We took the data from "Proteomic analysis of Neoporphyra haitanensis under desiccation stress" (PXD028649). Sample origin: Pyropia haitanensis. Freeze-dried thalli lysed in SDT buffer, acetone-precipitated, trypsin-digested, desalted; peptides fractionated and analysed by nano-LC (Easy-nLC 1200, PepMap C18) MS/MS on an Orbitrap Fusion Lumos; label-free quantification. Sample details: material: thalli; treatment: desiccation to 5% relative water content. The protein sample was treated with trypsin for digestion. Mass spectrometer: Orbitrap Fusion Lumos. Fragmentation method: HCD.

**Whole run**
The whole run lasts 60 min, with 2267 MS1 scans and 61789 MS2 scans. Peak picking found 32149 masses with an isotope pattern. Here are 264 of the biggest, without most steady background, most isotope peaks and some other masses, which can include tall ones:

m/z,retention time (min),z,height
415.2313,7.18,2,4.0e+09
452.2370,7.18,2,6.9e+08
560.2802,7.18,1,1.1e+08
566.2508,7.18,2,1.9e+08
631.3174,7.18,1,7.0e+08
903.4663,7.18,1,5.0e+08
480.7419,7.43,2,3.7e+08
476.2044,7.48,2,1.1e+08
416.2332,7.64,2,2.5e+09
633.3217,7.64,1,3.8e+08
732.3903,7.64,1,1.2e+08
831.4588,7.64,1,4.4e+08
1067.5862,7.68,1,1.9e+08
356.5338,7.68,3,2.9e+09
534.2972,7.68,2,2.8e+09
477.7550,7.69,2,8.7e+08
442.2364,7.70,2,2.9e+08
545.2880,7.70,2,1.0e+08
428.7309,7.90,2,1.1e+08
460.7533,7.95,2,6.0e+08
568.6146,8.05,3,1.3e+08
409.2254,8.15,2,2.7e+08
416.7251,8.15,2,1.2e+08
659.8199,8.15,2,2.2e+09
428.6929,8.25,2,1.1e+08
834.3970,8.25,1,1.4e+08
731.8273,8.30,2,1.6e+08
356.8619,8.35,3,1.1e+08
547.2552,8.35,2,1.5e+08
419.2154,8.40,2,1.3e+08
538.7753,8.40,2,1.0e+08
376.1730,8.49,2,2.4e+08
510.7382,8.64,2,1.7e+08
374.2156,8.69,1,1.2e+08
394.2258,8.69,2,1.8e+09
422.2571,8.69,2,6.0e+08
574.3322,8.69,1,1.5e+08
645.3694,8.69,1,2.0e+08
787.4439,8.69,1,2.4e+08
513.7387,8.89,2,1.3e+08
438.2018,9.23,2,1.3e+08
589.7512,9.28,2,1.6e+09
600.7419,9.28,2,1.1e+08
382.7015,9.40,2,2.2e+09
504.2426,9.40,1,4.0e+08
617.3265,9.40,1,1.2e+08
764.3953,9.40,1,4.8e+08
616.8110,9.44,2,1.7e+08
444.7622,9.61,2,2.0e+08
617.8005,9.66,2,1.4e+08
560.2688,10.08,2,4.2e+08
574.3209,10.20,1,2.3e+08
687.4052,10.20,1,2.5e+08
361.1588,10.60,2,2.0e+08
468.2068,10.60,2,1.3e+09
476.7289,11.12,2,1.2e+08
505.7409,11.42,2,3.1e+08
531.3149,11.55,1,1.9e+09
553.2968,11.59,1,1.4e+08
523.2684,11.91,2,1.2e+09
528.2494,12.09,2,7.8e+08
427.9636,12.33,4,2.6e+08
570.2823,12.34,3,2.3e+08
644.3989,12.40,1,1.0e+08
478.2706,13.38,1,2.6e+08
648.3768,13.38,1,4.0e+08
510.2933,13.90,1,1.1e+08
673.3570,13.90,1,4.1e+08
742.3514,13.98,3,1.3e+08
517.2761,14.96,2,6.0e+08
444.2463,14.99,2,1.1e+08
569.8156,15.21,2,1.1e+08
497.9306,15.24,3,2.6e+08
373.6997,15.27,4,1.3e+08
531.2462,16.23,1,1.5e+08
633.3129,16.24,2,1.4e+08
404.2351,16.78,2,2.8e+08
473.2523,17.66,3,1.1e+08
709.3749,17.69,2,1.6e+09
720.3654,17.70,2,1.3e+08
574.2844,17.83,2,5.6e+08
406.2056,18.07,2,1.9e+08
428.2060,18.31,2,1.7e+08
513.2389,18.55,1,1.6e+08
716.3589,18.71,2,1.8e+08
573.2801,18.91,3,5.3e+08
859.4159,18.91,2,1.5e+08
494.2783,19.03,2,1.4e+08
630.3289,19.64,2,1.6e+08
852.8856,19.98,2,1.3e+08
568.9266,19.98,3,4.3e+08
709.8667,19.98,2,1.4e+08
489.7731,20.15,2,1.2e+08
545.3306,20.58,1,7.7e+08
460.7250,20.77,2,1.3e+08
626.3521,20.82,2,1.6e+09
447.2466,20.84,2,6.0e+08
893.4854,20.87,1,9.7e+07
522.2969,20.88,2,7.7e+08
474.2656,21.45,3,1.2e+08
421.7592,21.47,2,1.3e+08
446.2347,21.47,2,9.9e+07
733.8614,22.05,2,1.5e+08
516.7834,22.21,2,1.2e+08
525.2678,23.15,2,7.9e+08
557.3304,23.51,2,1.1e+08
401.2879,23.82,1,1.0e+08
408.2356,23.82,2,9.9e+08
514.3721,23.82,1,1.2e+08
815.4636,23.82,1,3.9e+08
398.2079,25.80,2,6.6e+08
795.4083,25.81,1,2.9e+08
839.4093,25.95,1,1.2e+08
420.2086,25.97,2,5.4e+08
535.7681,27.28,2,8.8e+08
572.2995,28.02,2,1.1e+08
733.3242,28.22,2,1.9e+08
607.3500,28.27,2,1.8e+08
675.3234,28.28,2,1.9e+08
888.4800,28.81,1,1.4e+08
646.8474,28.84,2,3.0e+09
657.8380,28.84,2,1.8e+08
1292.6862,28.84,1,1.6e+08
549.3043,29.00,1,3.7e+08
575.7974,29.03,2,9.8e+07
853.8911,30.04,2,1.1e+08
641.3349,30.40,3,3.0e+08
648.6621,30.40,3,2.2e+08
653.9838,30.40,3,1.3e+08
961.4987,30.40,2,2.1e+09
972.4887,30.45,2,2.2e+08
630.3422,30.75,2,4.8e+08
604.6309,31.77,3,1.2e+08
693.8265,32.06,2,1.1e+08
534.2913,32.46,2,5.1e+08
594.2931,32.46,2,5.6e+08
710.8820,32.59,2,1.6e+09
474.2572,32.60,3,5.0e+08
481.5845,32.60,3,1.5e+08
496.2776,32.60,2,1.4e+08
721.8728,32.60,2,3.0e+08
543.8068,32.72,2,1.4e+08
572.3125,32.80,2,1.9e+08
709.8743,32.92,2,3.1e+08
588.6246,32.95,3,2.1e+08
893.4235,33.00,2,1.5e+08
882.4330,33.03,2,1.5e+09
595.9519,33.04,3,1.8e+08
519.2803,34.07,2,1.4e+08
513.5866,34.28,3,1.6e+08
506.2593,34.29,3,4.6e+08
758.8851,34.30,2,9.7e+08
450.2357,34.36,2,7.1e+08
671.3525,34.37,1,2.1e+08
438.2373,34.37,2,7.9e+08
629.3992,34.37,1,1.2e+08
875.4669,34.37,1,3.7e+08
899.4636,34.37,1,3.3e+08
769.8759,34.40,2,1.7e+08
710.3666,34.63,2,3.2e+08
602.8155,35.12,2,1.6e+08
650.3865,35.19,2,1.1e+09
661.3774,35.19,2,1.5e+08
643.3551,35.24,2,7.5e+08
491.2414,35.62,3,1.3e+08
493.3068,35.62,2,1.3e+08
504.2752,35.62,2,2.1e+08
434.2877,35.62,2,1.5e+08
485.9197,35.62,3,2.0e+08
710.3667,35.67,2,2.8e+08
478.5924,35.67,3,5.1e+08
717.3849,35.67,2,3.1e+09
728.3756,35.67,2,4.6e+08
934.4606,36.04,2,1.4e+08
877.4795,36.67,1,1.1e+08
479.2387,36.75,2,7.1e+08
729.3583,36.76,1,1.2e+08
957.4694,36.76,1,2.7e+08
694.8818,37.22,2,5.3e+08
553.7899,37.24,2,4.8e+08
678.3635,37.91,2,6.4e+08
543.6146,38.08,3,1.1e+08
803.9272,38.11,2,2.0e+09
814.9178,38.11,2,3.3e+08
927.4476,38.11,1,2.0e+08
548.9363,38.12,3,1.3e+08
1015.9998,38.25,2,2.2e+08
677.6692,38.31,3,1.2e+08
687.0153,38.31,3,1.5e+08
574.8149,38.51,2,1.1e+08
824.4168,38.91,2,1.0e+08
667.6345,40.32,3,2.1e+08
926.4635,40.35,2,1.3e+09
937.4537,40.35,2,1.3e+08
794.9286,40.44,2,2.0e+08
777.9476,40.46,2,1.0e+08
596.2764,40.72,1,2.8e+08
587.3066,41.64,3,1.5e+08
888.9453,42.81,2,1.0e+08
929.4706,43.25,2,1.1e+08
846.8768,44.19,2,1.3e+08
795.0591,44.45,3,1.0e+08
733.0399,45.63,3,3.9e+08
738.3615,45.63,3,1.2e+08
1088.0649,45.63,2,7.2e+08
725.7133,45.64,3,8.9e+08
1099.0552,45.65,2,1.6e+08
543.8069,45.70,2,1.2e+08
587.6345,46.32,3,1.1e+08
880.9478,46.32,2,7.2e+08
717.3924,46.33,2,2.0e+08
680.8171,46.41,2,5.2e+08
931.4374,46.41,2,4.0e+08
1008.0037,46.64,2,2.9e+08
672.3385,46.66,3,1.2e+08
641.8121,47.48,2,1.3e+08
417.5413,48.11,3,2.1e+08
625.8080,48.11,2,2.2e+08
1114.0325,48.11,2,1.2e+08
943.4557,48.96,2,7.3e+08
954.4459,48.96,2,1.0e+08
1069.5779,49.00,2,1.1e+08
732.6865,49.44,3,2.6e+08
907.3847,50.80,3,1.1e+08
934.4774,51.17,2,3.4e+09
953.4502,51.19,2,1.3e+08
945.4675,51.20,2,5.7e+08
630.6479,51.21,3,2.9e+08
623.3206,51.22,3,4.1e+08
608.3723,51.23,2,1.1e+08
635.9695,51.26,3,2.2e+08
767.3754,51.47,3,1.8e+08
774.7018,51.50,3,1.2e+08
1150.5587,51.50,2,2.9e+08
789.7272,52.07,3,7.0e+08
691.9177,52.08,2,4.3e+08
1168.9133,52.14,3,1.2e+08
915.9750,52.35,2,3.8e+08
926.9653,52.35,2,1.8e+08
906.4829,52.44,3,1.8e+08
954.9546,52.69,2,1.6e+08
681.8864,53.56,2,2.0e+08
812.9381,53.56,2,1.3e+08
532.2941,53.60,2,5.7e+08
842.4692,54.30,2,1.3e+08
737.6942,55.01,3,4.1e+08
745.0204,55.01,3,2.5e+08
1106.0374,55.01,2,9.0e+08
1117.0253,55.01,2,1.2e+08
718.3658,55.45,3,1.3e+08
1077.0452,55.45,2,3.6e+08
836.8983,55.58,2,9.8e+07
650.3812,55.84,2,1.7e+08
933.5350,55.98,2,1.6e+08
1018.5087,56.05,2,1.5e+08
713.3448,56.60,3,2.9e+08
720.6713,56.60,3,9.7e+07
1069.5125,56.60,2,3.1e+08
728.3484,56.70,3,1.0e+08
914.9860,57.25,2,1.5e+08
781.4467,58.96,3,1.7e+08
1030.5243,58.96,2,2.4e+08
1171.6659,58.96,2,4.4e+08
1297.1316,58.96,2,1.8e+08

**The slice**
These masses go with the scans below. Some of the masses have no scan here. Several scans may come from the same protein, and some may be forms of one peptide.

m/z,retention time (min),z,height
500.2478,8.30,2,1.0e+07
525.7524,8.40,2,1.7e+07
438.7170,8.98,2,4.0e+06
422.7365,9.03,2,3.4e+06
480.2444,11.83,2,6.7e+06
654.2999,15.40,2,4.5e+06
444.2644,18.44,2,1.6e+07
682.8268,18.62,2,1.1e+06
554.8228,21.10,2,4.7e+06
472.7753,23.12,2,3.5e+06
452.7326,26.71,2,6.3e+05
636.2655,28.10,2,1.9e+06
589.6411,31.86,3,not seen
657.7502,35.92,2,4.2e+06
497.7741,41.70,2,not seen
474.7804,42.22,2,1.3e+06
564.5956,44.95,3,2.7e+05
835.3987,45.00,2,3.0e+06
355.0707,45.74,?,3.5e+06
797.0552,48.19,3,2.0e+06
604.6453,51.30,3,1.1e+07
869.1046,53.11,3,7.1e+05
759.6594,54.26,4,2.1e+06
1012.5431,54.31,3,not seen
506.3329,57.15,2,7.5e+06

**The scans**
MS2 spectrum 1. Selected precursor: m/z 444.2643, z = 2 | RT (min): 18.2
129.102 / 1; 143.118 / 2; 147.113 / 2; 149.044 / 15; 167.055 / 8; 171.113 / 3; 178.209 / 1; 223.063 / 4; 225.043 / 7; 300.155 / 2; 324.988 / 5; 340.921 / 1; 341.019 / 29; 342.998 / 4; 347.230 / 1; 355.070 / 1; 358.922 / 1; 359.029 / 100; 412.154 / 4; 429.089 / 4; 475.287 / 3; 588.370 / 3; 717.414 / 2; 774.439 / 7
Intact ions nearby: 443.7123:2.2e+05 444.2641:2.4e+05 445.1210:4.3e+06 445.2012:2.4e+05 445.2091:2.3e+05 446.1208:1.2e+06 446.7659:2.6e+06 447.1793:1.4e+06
Peak identities:
129.102	y1-H2O
143.118	a2
147.113	y1
171.113	b2
300.155	b3
347.230	y3
475.287	y5
588.370	y6
717.414	y7
774.439	y8
Candidate peptides:
1. LGELGATVK (0.90)

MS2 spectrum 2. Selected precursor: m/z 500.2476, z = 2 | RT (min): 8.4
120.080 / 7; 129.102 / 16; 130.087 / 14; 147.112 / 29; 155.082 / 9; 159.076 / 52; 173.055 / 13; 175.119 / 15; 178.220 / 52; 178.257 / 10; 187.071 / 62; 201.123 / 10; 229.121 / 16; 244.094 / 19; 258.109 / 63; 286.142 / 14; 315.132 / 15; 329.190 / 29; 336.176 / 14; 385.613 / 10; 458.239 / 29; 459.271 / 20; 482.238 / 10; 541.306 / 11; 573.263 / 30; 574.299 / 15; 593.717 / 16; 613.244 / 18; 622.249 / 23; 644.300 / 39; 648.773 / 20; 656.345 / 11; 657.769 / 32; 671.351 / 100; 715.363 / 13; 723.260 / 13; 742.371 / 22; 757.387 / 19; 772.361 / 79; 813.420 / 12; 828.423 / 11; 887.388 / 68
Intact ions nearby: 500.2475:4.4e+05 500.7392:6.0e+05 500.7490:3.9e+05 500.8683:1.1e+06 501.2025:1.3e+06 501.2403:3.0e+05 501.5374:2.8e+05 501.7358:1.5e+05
Peak identities:
159.076	a2
175.119	y1
187.071	b2
258.109	b3
336.176	y7(2+)
459.271	y5
574.299	y6
671.351	y7
742.371	y8
813.420	y9
Candidate peptides:
1. DAAAPDAAAAR (0.99)

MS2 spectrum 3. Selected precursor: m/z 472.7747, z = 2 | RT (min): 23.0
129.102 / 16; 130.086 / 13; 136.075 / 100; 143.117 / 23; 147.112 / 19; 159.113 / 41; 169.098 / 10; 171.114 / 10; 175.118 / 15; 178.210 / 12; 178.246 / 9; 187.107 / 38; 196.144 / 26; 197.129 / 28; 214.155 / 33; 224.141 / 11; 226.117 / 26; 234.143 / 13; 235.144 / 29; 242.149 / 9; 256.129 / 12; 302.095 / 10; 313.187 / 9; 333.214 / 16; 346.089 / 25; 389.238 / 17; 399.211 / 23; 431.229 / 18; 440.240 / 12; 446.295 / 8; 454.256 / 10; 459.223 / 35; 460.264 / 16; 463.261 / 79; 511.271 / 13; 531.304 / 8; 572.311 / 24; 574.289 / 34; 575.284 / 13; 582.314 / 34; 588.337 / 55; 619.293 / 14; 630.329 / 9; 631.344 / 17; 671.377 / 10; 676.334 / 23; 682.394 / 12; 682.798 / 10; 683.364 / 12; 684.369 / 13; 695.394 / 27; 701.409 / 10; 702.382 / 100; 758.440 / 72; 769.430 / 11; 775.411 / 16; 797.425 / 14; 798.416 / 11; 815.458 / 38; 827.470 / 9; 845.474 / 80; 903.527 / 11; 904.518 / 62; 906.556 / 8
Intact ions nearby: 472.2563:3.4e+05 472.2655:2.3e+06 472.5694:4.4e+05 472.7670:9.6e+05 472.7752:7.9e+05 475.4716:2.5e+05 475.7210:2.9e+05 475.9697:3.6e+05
Peak identities:
129.102	y1-H2O
130.086	y1-NH3
147.112	y1
159.113	a2
169.098	b2-H2O
187.107	b2
226.117	b3-H2O
242.149	int LGA
313.187	int LGAA
389.238	y3
531.304	y5
588.337	y6
701.409	y7
758.440	y8
827.470	y9-H2O
845.474	y9
Candidate peptides:
1. VSGLGAALEK (0.99)

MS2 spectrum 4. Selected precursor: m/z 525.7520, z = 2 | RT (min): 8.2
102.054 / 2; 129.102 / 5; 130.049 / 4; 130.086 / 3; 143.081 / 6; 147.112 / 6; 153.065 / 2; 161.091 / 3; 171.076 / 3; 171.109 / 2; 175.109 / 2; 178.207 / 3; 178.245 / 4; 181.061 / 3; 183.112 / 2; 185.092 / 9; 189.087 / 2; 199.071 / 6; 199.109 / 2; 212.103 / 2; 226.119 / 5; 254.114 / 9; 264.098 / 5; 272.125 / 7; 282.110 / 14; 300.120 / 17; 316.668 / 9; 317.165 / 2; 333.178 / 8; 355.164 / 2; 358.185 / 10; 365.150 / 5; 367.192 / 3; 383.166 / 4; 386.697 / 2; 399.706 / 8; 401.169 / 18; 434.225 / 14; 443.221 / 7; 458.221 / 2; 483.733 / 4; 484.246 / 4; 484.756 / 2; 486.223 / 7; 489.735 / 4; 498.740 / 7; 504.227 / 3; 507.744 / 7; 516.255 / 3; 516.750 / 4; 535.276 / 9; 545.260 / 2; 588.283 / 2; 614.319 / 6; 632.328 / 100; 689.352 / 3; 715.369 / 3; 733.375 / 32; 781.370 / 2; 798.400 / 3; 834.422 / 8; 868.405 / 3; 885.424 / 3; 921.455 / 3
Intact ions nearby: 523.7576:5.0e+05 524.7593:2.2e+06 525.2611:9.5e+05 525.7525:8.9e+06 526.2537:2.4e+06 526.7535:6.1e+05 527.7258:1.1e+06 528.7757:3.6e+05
Peak identities:
102.054	a1
129.102	y1-H2O
130.049	b1
130.086	y1-NH3
147.112	y1
189.087	a2
199.071	b2-H2O
199.109	int TP
300.120	b3-H2O
316.668	y6(2+)
333.178	y3
358.185	y7-H2O(2+)
367.192	y7(2+)
401.169	b4-H2O
434.225	y4
486.223	int PTTGE
516.750	parent-H2O(2+)
535.276	y5
614.319	y6-H2O
632.328	y6
715.369	y7-H2O
733.375	y7
834.422	y8
921.455	y9
Candidate peptides:
1. (ac)-SSTTPTTGEK (0.99)

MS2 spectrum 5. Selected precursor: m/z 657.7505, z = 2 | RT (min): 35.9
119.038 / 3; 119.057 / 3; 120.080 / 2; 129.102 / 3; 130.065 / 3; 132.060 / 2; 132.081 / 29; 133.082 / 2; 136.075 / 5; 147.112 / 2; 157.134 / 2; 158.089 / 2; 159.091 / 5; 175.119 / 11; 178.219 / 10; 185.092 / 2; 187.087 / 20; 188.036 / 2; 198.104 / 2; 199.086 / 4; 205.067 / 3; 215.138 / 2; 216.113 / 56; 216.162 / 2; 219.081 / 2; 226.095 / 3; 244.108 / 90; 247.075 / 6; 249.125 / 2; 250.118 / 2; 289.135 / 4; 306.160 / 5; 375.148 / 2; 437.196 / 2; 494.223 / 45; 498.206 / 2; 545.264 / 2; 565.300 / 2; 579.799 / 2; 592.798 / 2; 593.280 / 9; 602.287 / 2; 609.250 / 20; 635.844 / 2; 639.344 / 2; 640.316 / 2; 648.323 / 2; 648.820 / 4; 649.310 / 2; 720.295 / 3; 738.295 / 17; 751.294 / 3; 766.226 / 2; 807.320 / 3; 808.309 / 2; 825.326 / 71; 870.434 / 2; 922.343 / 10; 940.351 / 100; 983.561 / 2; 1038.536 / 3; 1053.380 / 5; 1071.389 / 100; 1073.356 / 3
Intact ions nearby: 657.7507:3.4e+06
Peak identities:
159.091	imm(W)
175.119	y1
216.113	a2
219.081	int MD-CO
226.095	b2-H2O
244.108	b2
247.075	int MD
289.135	y2-NH3
306.160	y2
375.148	b3
437.196	y3
494.223	y4
609.250	y5
738.295	y6
807.320	y7-H2O
825.326	y7
922.343	y8-H2O
940.351	y8
1053.380	y9-H2O
1071.389	y9
Candidate peptides:
1. GWMDSEDGMMR (0.99)

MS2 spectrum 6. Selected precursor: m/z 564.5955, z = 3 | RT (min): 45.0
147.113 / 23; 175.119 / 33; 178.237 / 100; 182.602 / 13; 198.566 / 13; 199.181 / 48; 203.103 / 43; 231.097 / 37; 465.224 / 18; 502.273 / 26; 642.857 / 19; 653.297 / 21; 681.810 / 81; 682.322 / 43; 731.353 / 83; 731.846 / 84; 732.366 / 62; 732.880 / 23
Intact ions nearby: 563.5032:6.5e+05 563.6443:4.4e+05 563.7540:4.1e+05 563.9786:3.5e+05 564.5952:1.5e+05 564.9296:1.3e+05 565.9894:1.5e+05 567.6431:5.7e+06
Peak identities:
175.119	y1
203.103	a2
231.097	b2
653.297	y11(2+)
681.810	y12(2+)
731.353	y13(2+)
Candidate peptides:
1. TEVGPAPFAGYEEFR plus a sodium ion in place of a proton (+21.982 Da), site not determined (0.40)

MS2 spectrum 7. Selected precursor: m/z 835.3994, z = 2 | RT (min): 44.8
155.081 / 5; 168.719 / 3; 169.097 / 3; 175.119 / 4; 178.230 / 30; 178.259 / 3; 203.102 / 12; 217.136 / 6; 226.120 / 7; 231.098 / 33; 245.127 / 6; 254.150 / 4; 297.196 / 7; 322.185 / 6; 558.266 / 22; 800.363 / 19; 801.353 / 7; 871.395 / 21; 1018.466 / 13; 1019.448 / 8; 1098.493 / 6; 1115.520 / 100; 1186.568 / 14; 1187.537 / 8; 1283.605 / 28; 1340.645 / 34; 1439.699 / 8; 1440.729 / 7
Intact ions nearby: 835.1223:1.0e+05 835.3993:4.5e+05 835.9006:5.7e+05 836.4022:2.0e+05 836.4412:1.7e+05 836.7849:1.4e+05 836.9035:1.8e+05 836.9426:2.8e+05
Peak identities:
155.081	int GP
169.097	int PA
175.119	y1
203.102	a2
217.136	int PF-CO
226.120	int GPA
231.098	b2
245.127	int PF
254.150	int VGP
322.185	y2
558.266	y9(2+)
800.363	y6
871.395	y7
1018.466	y8
1098.493	y9-NH3
1115.520	y9
1186.568	y10
1283.605	y11
1340.645	y12
1439.699	y13
Candidate peptides:
1. TEVGPAPFAGYEEFR (0.99)

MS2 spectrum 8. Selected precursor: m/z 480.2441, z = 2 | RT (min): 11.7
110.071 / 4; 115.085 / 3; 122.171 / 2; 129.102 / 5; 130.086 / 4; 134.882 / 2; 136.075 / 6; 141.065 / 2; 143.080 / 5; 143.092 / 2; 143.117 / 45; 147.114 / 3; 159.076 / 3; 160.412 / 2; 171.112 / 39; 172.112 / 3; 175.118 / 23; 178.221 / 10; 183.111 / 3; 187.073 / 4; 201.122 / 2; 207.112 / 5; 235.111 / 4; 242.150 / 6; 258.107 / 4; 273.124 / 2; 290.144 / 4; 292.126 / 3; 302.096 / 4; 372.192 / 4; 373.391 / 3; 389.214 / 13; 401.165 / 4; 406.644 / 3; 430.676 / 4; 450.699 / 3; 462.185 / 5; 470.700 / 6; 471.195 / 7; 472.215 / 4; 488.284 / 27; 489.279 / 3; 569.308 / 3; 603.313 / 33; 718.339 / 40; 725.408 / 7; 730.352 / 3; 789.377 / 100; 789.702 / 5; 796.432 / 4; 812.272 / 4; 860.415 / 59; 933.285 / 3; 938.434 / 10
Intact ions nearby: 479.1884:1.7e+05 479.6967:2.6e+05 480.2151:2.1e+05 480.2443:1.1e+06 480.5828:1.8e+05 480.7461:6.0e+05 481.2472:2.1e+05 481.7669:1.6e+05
Peak identities:
115.085	int AA-CO
143.080	int AA
143.117	a2
159.076	int AD-CO
171.112	b2
175.118	y1
187.073	int AD
242.150	b3
258.107	int AAD
273.124	y2-NH3
290.144	y2
372.192	y3-NH3
389.214	y3
401.165	int ADDV
488.284	y4
603.313	y5
718.339	y6
789.377	y7
860.415	y8
Candidate peptides:
1. VAADDVVDR (0.99)

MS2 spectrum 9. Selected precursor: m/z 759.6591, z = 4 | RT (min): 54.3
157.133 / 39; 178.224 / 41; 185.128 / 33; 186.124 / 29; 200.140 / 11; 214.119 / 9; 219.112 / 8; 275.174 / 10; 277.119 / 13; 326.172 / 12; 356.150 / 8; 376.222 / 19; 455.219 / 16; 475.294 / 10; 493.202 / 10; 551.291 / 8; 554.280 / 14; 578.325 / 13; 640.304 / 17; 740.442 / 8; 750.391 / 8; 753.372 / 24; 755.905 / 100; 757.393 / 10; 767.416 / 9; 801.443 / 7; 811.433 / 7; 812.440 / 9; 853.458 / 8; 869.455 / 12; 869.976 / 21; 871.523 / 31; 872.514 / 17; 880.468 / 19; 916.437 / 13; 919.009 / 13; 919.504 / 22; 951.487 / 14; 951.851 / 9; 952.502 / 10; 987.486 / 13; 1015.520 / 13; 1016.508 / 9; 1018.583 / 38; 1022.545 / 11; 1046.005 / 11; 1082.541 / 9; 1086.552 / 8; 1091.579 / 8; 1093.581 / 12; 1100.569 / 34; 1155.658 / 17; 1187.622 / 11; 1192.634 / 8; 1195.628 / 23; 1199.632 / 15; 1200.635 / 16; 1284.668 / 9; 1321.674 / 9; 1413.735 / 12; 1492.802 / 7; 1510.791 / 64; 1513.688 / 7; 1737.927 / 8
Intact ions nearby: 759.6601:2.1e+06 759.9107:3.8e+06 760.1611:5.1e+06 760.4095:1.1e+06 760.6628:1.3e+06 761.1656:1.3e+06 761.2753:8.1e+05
Peak identities:
157.133	a2
185.128	b2
186.124	int GK
200.140	y2-H2O
214.119	int VN
219.112	int AF
275.174	y3
277.119	int FE
376.222	y4
475.294	y5
493.202	int PEEH
554.280	int PIEDV
578.325	y11(2+)
740.442	y8-H2O
755.905	y14(2+)
812.440	y15(2+)
869.455	y16(2+)
871.523	y9
919.009	y17(2+)
919.504	y17(2+)+i
1018.583	y10
1082.541	b10-H2O
1100.569	b10
1155.658	y11
1195.628	y22(2+)
1199.632	b11
1200.635	b11+i
1321.674	b24-H2O(2+)
1413.735	y13
1492.802	y14-H2O
1510.791	y14
1737.927	y16
Candidate peptides:
1. IAFEGKPIEDVVNIPEEHFLPSVVTGAK (0.99)

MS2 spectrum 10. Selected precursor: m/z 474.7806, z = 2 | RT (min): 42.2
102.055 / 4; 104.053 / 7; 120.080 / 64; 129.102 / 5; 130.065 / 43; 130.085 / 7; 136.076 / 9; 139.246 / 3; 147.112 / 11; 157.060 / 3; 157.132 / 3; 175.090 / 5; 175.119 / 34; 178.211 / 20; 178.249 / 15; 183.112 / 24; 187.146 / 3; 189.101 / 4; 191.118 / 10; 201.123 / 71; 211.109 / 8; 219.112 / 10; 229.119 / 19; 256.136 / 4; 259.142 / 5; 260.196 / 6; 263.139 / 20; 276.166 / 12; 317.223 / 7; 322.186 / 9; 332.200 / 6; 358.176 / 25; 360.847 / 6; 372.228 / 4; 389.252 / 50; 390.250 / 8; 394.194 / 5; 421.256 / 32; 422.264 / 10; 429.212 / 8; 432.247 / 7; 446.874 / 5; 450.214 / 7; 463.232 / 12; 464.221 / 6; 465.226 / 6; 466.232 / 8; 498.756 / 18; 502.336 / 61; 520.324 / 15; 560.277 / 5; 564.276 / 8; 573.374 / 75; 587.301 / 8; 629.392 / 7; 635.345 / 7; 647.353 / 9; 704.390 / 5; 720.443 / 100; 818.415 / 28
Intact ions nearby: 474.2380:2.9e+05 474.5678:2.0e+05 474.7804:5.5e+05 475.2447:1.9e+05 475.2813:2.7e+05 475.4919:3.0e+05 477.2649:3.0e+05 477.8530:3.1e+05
Peak identities:
102.055	a1
120.080	imm(F)
175.119	y1
191.118	int FA-CO
201.123	a2
211.109	b2-H2O
219.112	int FA
229.119	b2
259.142	y2-NH3
276.166	y2
332.200	int FAI
358.176	b3-H2O
372.228	y3-NH3
389.252	y3
429.212	b4-H2O
502.336	y4
573.374	y5
720.443	y6
Candidate peptides:
1. EVFAILTR (0.99)

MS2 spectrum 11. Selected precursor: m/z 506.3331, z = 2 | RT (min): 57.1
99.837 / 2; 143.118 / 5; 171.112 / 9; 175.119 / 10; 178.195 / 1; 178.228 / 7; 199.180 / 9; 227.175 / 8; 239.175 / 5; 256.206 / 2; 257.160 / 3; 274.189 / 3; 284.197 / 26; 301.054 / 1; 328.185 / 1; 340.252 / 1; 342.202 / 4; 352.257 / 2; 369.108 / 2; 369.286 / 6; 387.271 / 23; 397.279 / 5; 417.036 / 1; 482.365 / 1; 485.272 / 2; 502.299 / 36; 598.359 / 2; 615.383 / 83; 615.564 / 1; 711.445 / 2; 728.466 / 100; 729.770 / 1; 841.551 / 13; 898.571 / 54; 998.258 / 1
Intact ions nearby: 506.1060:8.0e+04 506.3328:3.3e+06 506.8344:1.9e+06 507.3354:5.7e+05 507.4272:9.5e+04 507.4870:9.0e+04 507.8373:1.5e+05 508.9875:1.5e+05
Peak identities:
143.118	a2
171.112	b2
175.119	y1
199.180	int IL-CO
227.175	int IL
257.160	y2-NH3
274.189	y2
284.197	b3
328.185	int DLV
342.202	int LLD
369.286	a4
387.271	y3
397.279	b4
485.272	y4-NH3
502.299	y4
598.359	y5-NH3
615.383	y5
711.445	y6-NH3
728.466	y6
841.551	y7
898.571	y8
Candidate peptides:
1. LGILLDLVR (0.99)

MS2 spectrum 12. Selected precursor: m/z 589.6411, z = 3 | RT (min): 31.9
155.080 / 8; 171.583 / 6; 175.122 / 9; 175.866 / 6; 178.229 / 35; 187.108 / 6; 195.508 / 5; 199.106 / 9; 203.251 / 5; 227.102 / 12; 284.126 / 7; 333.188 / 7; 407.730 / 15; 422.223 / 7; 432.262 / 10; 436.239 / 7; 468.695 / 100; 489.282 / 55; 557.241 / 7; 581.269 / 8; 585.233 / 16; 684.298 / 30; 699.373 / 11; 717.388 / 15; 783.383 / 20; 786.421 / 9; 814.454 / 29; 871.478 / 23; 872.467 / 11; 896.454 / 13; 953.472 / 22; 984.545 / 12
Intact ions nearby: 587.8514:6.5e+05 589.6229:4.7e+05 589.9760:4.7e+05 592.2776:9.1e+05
Peak identities:
175.122	y1
227.102	int PE
284.126	int GPE
333.188	y3
407.730	y8(2+)
432.262	y4
436.239	y9(2+)
489.282	y5
557.241	a6
581.269	b12-H2O(2+)
585.233	b6
684.298	b7
699.373	y7-H2O
717.388	y7
783.383	b8
814.454	y8
871.478	y9
896.454	b9
953.472	b10
984.545	y10
Candidate peptides:
1. MMGGHAVVLGPEVGVGTR (0.99)

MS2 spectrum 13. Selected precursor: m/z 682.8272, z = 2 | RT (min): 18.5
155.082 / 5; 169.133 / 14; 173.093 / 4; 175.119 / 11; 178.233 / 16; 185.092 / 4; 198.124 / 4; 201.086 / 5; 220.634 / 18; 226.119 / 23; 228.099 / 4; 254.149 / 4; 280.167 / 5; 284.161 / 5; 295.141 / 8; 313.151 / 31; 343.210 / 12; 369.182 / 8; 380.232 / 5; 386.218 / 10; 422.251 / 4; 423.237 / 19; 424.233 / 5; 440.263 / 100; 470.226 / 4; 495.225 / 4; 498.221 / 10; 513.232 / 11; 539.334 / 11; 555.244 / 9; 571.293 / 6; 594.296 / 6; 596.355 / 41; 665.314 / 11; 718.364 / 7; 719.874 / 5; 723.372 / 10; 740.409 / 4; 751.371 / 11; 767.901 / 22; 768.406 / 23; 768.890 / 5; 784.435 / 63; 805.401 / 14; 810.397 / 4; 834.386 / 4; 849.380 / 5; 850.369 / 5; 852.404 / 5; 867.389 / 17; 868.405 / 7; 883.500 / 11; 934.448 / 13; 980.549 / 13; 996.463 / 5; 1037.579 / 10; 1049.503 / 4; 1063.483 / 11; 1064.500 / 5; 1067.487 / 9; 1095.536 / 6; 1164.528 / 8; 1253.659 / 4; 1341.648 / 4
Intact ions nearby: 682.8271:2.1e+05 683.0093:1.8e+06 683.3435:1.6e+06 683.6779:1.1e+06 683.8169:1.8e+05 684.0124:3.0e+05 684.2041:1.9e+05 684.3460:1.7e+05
Peak identities:
175.119	y1
284.161	b3-H2O
369.182	y4-NH3
386.218	y4
571.293	y6
718.364	y7
805.401	y8
934.448	y9
1063.483	y10
1164.528	y11
Candidate peptides:
1. LSTEESFNAPGGR (0.90)

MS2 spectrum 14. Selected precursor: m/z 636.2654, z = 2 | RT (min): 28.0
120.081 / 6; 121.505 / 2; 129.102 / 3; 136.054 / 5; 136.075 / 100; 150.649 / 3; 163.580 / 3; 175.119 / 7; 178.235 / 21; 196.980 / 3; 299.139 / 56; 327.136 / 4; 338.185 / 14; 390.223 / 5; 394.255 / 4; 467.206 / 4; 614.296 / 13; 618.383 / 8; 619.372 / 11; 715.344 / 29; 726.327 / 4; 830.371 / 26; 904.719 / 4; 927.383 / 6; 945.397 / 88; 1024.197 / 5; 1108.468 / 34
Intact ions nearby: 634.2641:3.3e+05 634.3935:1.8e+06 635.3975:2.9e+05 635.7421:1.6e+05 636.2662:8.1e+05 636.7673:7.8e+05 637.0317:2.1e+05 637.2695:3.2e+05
Peak identities:
120.081	imm(F)
136.075	imm(Y)
175.119	y1
299.139	a2
327.136	b2
338.185	y2
614.296	y4
715.344	y5
830.371	y6
927.383	y7-H2O
945.397	y7
1108.468	y8
Candidate peptides:
1. YYDDTFEYR (0.99)

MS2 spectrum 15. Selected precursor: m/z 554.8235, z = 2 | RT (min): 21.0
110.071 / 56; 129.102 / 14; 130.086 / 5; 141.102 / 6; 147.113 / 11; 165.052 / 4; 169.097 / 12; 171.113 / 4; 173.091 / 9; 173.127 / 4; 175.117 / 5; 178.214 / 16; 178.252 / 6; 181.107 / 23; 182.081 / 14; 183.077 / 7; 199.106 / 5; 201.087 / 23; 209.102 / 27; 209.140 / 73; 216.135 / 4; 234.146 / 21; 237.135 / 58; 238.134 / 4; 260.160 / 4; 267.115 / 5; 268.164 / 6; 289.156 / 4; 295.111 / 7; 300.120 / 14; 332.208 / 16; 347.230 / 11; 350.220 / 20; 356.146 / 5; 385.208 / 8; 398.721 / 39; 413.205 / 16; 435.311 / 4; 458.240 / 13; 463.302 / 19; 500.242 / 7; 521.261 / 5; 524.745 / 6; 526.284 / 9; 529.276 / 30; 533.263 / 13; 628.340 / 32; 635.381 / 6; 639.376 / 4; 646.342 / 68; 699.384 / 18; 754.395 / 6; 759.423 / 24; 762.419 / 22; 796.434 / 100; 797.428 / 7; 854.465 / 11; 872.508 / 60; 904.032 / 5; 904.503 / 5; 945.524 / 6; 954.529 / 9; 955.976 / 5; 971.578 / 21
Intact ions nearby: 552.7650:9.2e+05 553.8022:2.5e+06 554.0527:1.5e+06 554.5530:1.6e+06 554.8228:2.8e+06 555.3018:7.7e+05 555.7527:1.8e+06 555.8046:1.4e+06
Peak identities:
110.071	imm(H)
129.102	y1-H2O
130.086	y1-NH3
147.113	y1
209.140	a2
216.135	y2-H2O
234.146	y2
237.135	b2
300.120	int PSD
332.208	b3-H2O
347.230	y3
350.220	b3
413.205	int LPSD
435.311	a4
463.302	b4
646.342	y6
759.423	y7
762.419	b7
872.508	y8
971.578	y9
Candidate peptides:
1. HVILPSDISK (0.99)

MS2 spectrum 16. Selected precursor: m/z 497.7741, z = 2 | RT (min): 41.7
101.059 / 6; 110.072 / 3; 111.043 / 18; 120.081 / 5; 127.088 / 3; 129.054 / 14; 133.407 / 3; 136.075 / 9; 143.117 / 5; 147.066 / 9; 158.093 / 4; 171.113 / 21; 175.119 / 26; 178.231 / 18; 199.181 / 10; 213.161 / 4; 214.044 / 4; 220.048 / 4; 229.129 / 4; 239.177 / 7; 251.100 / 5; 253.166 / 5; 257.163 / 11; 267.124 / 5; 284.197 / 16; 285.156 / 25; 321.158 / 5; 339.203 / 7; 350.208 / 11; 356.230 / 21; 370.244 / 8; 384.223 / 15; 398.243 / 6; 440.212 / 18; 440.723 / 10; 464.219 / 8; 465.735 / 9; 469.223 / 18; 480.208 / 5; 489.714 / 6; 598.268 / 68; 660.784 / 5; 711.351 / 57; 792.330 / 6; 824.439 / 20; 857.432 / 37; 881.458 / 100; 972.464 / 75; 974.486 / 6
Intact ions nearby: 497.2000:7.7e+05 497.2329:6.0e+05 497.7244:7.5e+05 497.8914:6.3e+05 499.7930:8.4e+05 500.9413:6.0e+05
Peak identities:
136.075	imm(Y)
143.117	a2
158.093	y1-NH3
171.113	b2
175.119	y1
284.197	b3
321.158	y2-NH3
469.223	y3
598.268	y4
711.351	y5
824.439	y6
881.458	y7
Candidate peptides:
1. IGLIEMYR (0.99)

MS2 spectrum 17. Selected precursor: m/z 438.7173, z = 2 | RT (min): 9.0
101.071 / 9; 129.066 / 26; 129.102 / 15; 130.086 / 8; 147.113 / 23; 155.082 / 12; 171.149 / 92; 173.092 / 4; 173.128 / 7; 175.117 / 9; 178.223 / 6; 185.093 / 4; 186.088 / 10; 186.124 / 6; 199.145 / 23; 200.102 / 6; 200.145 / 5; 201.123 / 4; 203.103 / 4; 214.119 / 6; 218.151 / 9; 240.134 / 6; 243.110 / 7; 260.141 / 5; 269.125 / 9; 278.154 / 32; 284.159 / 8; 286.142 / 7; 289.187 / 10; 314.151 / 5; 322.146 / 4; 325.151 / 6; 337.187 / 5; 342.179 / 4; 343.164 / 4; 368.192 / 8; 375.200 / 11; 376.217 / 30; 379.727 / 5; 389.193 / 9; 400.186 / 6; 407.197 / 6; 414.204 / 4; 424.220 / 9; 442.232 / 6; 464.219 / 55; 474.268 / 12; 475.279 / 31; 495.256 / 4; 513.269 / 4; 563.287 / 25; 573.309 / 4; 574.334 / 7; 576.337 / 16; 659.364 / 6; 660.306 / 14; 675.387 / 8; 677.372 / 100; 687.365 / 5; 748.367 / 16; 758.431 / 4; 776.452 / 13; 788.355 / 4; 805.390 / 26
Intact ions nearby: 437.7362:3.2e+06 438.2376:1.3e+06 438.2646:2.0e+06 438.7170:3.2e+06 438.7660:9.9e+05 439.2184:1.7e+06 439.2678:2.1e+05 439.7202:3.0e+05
Peak identities:
101.071	a2
129.066	b2
129.102	y1-H2O
130.086	y1-NH3
147.113	y1
200.102	b3
243.110	int GAN
260.141	y2-H2O
278.154	y2
286.142	int VGE
342.179	int GANV
400.186	int NVGE
407.197	y3
464.219	y4
563.287	y5
660.306	y6-NH3
748.367	y7
788.355	y8-NH3
805.390	y8
Candidate peptides:
1. AGANVGEMK (0.99)

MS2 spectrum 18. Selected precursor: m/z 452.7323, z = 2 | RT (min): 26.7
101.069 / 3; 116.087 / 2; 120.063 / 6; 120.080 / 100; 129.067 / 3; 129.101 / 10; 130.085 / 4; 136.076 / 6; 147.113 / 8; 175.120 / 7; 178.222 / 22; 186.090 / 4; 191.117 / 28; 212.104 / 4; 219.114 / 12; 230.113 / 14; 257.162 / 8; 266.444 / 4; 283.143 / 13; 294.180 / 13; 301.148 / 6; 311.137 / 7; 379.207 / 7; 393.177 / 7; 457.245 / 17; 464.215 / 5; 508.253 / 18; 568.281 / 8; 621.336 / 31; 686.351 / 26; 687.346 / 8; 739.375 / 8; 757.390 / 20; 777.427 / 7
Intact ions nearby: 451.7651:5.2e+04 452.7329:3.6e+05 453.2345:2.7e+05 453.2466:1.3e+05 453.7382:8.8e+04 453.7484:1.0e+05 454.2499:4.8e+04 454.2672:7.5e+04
Peak identities:
120.080	imm(F)
129.101	y1-H2O
130.085	y1-NH3
136.076	imm(Y)
147.113	y1
191.117	a2
212.104	int TQ-H2O
219.114	b2
230.113	int TQ
283.143	int YF-CO
294.180	y2
311.137	int YF
393.177	int TQY
457.245	y3
464.215	int ATQY
568.281	y4-NH3
686.351	y5
739.375	y6-H2O
757.390	y6
Candidate peptides:
1. FATQYFK (0.90)

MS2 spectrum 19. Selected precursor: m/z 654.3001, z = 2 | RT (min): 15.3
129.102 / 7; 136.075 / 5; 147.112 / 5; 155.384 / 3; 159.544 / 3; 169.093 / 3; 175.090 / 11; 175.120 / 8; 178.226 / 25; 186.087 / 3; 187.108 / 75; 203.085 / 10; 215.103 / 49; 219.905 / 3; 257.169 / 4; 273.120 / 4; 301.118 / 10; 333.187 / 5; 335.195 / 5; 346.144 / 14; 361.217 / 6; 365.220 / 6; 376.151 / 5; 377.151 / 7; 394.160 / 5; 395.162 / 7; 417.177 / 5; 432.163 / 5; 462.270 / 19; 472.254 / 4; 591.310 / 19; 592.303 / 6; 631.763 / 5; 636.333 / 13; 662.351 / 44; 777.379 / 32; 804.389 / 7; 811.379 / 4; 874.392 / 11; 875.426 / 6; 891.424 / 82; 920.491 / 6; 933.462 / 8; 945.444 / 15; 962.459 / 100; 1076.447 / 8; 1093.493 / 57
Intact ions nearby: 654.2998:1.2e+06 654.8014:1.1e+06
Peak identities:
175.090	int MA-CO
175.120	y1
186.087	int AN
187.108	a2
203.085	int MA
215.103	b2
301.118	int AND
346.144	b3
361.217	y3
417.177	b4
462.270	y4
591.310	y5
662.351	y6
777.379	y7
874.392	y8-NH3
891.424	y8
945.444	y9-NH3
962.459	y9
1093.493	y10
Candidate peptides:
1. DVMANDAETSVR (0.99)

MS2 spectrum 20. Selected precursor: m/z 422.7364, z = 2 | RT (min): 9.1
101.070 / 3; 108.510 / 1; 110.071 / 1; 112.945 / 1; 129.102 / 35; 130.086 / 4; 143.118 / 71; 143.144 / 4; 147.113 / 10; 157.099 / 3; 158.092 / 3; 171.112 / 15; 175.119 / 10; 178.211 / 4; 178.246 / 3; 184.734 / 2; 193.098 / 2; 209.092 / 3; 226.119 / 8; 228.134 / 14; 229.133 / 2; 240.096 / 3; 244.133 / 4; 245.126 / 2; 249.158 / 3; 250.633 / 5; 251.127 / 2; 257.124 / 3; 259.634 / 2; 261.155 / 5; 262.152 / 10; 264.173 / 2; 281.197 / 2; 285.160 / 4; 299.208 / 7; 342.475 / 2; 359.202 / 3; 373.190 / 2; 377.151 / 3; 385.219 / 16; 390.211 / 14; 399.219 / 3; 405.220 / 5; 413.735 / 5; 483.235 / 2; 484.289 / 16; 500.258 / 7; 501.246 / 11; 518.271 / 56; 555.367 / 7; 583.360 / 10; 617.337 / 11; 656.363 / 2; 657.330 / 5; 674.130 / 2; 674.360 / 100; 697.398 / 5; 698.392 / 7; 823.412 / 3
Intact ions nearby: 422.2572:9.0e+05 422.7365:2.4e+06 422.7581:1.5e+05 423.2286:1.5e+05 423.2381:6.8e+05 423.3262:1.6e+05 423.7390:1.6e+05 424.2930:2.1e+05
Peak identities:
101.070	imm(Q)
129.102	int GV-CO
143.118	a2
157.099	int GV
158.092	y1-NH3
171.112	b2
175.119	y1
228.134	b3
245.126	y2-NH3
250.633	y4-H2O(2+)
251.127	y4-NH3(2+)
257.124	int QQ
259.634	y4(2+)
262.152	y2
373.190	y3-NH3
385.219	y7-H2O(2+)
390.211	y3
413.735	parent-H2O(2+)
500.258	y4-H2O
501.246	y4-NH3
518.271	y4
617.337	y5
657.330	y6-NH3
674.360	y6
Candidate peptides:
1. GLGVQQSR (0.99)

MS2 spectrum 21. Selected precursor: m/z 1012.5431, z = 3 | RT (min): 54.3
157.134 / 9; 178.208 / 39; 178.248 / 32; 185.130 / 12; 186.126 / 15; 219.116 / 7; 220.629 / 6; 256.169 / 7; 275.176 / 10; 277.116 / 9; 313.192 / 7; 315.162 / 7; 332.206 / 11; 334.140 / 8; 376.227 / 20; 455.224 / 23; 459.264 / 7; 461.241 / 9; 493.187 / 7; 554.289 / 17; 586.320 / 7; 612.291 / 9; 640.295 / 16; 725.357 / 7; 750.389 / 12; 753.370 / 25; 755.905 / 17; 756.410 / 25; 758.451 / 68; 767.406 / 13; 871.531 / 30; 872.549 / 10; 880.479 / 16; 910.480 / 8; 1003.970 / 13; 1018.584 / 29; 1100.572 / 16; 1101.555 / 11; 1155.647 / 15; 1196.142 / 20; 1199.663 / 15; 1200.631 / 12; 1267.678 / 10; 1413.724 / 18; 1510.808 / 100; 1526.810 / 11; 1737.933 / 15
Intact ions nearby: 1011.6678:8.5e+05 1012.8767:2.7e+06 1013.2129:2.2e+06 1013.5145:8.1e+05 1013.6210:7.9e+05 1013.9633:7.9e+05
Same neutral mass as scan 9, in a different charge state and at about the same time. Shared peaks include scan 9's y4, y9, y10, y11, y13, y14, y14(2+) and y16.
Peak identities:
157.134	a2
185.130	b2
186.126	int GK
219.116	int AF
275.176	y3
332.206	b3
334.140	int FEG
376.227	y4
461.241	b4
554.289	int PIEDV
755.905	y14(2+)
756.410	y14(2+)+i
758.451	y8
871.531	y9
910.480	y17-NH3(2+)
1018.584	y10
1100.572	b10
1155.647	y11
1199.663	b11
1267.678	y12-NH3
1413.724	y13
1510.808	y14
1737.933	y16
Candidate peptides:
1. IAFEGKPIEDVVNIPEEHFLPSVVTGAK (0.90)

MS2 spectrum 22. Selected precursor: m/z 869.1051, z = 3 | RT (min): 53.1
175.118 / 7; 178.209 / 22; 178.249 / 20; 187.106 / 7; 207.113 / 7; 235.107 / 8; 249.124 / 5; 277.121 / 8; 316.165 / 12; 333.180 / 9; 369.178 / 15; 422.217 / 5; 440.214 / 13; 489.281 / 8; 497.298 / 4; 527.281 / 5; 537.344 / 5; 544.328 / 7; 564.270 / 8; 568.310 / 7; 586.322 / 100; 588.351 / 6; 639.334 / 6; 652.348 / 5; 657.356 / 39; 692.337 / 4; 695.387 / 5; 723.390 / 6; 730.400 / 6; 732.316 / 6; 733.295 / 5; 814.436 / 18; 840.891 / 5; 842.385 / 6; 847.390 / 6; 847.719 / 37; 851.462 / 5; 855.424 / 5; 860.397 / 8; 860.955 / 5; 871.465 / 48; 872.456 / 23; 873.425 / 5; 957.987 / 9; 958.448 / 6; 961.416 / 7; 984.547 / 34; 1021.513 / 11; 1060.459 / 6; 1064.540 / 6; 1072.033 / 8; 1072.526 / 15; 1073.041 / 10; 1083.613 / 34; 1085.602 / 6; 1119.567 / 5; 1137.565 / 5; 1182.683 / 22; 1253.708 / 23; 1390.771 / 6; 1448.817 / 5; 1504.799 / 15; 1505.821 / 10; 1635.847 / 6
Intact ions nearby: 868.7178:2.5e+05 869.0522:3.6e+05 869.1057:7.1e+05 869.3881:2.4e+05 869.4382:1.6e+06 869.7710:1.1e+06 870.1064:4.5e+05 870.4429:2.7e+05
Against scan 12, this peptide measures about 838.39 Da heavier. Shared peaks include that scan's y1, y5, y8, y9 and y10.
Peak identities:
175.118	y1
187.106	b2
316.165	b3-H2O
489.281	y5
564.270	b5
588.351	y6
692.337	b7
814.436	y8
871.465	y9
984.547	y10
1021.513	y21(2+)
1072.033	y22(2+)
1072.526	y22(2+)+i
1083.613	y11
1182.683	y12
1253.708	y13
1390.771	y14
1504.799	y16
1635.847	y17
Candidate peptides:
1. VSFETGAFMMGGHAVVLGPEVGVGTR (0.99)

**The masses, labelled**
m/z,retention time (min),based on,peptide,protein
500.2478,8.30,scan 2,DAAAPDAAAAR,Uncharacterized protein (A0ACC3BXU6)
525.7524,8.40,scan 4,(ac)-SSTTPTTGEK,Uncharacterized protein (A0ACC3CI88)
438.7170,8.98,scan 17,AGANVGEMK,Uncharacterized protein (A0ACC3BJ39)
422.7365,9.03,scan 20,GLGVQQSR,Uncharacterized protein (A0ACC3CFM5)
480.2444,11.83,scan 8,VAADDVVDR,Uncharacterized protein (A0ACC3BXU6)
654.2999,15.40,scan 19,DVMANDAETSVR,Uncharacterized protein (A0ACC3CJB6)
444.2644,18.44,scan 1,LGELGATVK,Uncharacterized protein (A0ACC3CI88)
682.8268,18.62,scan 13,LSTEESFNAPGGR,Uncharacterized protein (A0ACC3BJ39)
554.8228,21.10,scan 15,HVILPSDISK,Uncharacterized protein (A0ACC3CFM5)
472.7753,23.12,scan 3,VSGLGAALEK,Uncharacterized protein (A0ACC3BJ39)
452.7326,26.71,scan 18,FATQYFK,Glycerol-3-phosphate dehydrogenase [NAD(+)] (T1UMM2)
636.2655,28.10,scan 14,YYDDTFEYR,Uncharacterized protein (A0ACC3CFM5)
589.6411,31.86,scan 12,MMGGHAVVLGPEVGVGTR,Uncharacterized protein (A0ACC3C9Y0)
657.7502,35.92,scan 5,GWMDSEDGMMR,Uncharacterized protein (A0ACC3CJB6)
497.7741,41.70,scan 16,IGLIEMYR,Glycerol-3-phosphate dehydrogenase [NAD(+)] (T1UMM2)
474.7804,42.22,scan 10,EVFAILTR,Glycerol-3-phosphate dehydrogenase [NAD(+)] (T1UMM2)
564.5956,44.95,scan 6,"TEVGPAPFAGYEEFR, carrying a sodium ion in place of a proton (+21.982 Da) at an undetermined site (only a guess)","Uncharacterized protein (A0ACC3BJ39), if the peptide is right"
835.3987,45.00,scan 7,TEVGPAPFAGYEEFR,Uncharacterized protein (A0ACC3BJ39)
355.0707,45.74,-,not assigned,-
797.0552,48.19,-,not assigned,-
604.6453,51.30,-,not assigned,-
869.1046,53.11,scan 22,VSFETGAFMMGGHAVVLGPEVGVGTR,Uncharacterized protein (A0ACC3C9Y0)
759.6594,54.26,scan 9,IAFEGKPIEDVVNIPEEHFLPSVVTGAK,Glycerol-3-phosphate dehydrogenase [NAD(+)] (T1UMM2)
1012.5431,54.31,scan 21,IAFEGKPIEDVVNIPEEHFLPSVVTGAK,Glycerol-3-phosphate dehydrogenase [NAD(+)] (T1UMM2)
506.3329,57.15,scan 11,LGILLDLVR,Uncharacterized protein (A0ACC3CJB6)

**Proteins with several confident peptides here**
- Scans 1 and 4: 2 peptides of Uncharacterized protein (I4F81_012451, A0ACC3CI88, Pyropia yezoensis). These scans cover residues 2-20 of its 153 residues.
- Scans 2 and 8: 2 peptides of Uncharacterized protein (I4F81_005322, A0ACC3BXU6, Pyropia yezoensis). These scans cover residues 140-150 and 171-179 of its 222 residues.
- Scans 3, 7, 13 and 17: 4 peptides of Uncharacterized protein (I4F81_000603, A0ACC3BJ39, Pyropia yezoensis). These scans cover residues 39-51, 170-193 and 205-214 of its 240 residues. Scan 6 may belong here too.
- Scans 5, 11 and 19: 3 peptides of Uncharacterized protein (I4F81_012513, A0ACC3CJB6, Pyropia yezoensis). These scans cover residues 91-99, 131-142 and 230-240 of its 254 residues.
- Scans 9, 10, 16, 18 and 21: 4 peptides of Glycerol-3-phosphate dehydrogenase [NAD(+)] (T1UMM2, Pyropia haitanensis). These scans cover residues 249-263, 330-337 and 353-380 of its 386 residues.
- Scans 12 and 22: 2 peptides of Uncharacterized protein (I4F81_009400, A0ACC3C9Y0, Pyropia yezoensis). These scans cover residues 58-83 of its 311 residues.
- Scans 14, 15 and 20: 3 peptides of Uncharacterized protein (I4F81_011538, A0ACC3CFM5, Pyropia yezoensis). These scans cover residues 12-30 and 45-52 of its 77 residues.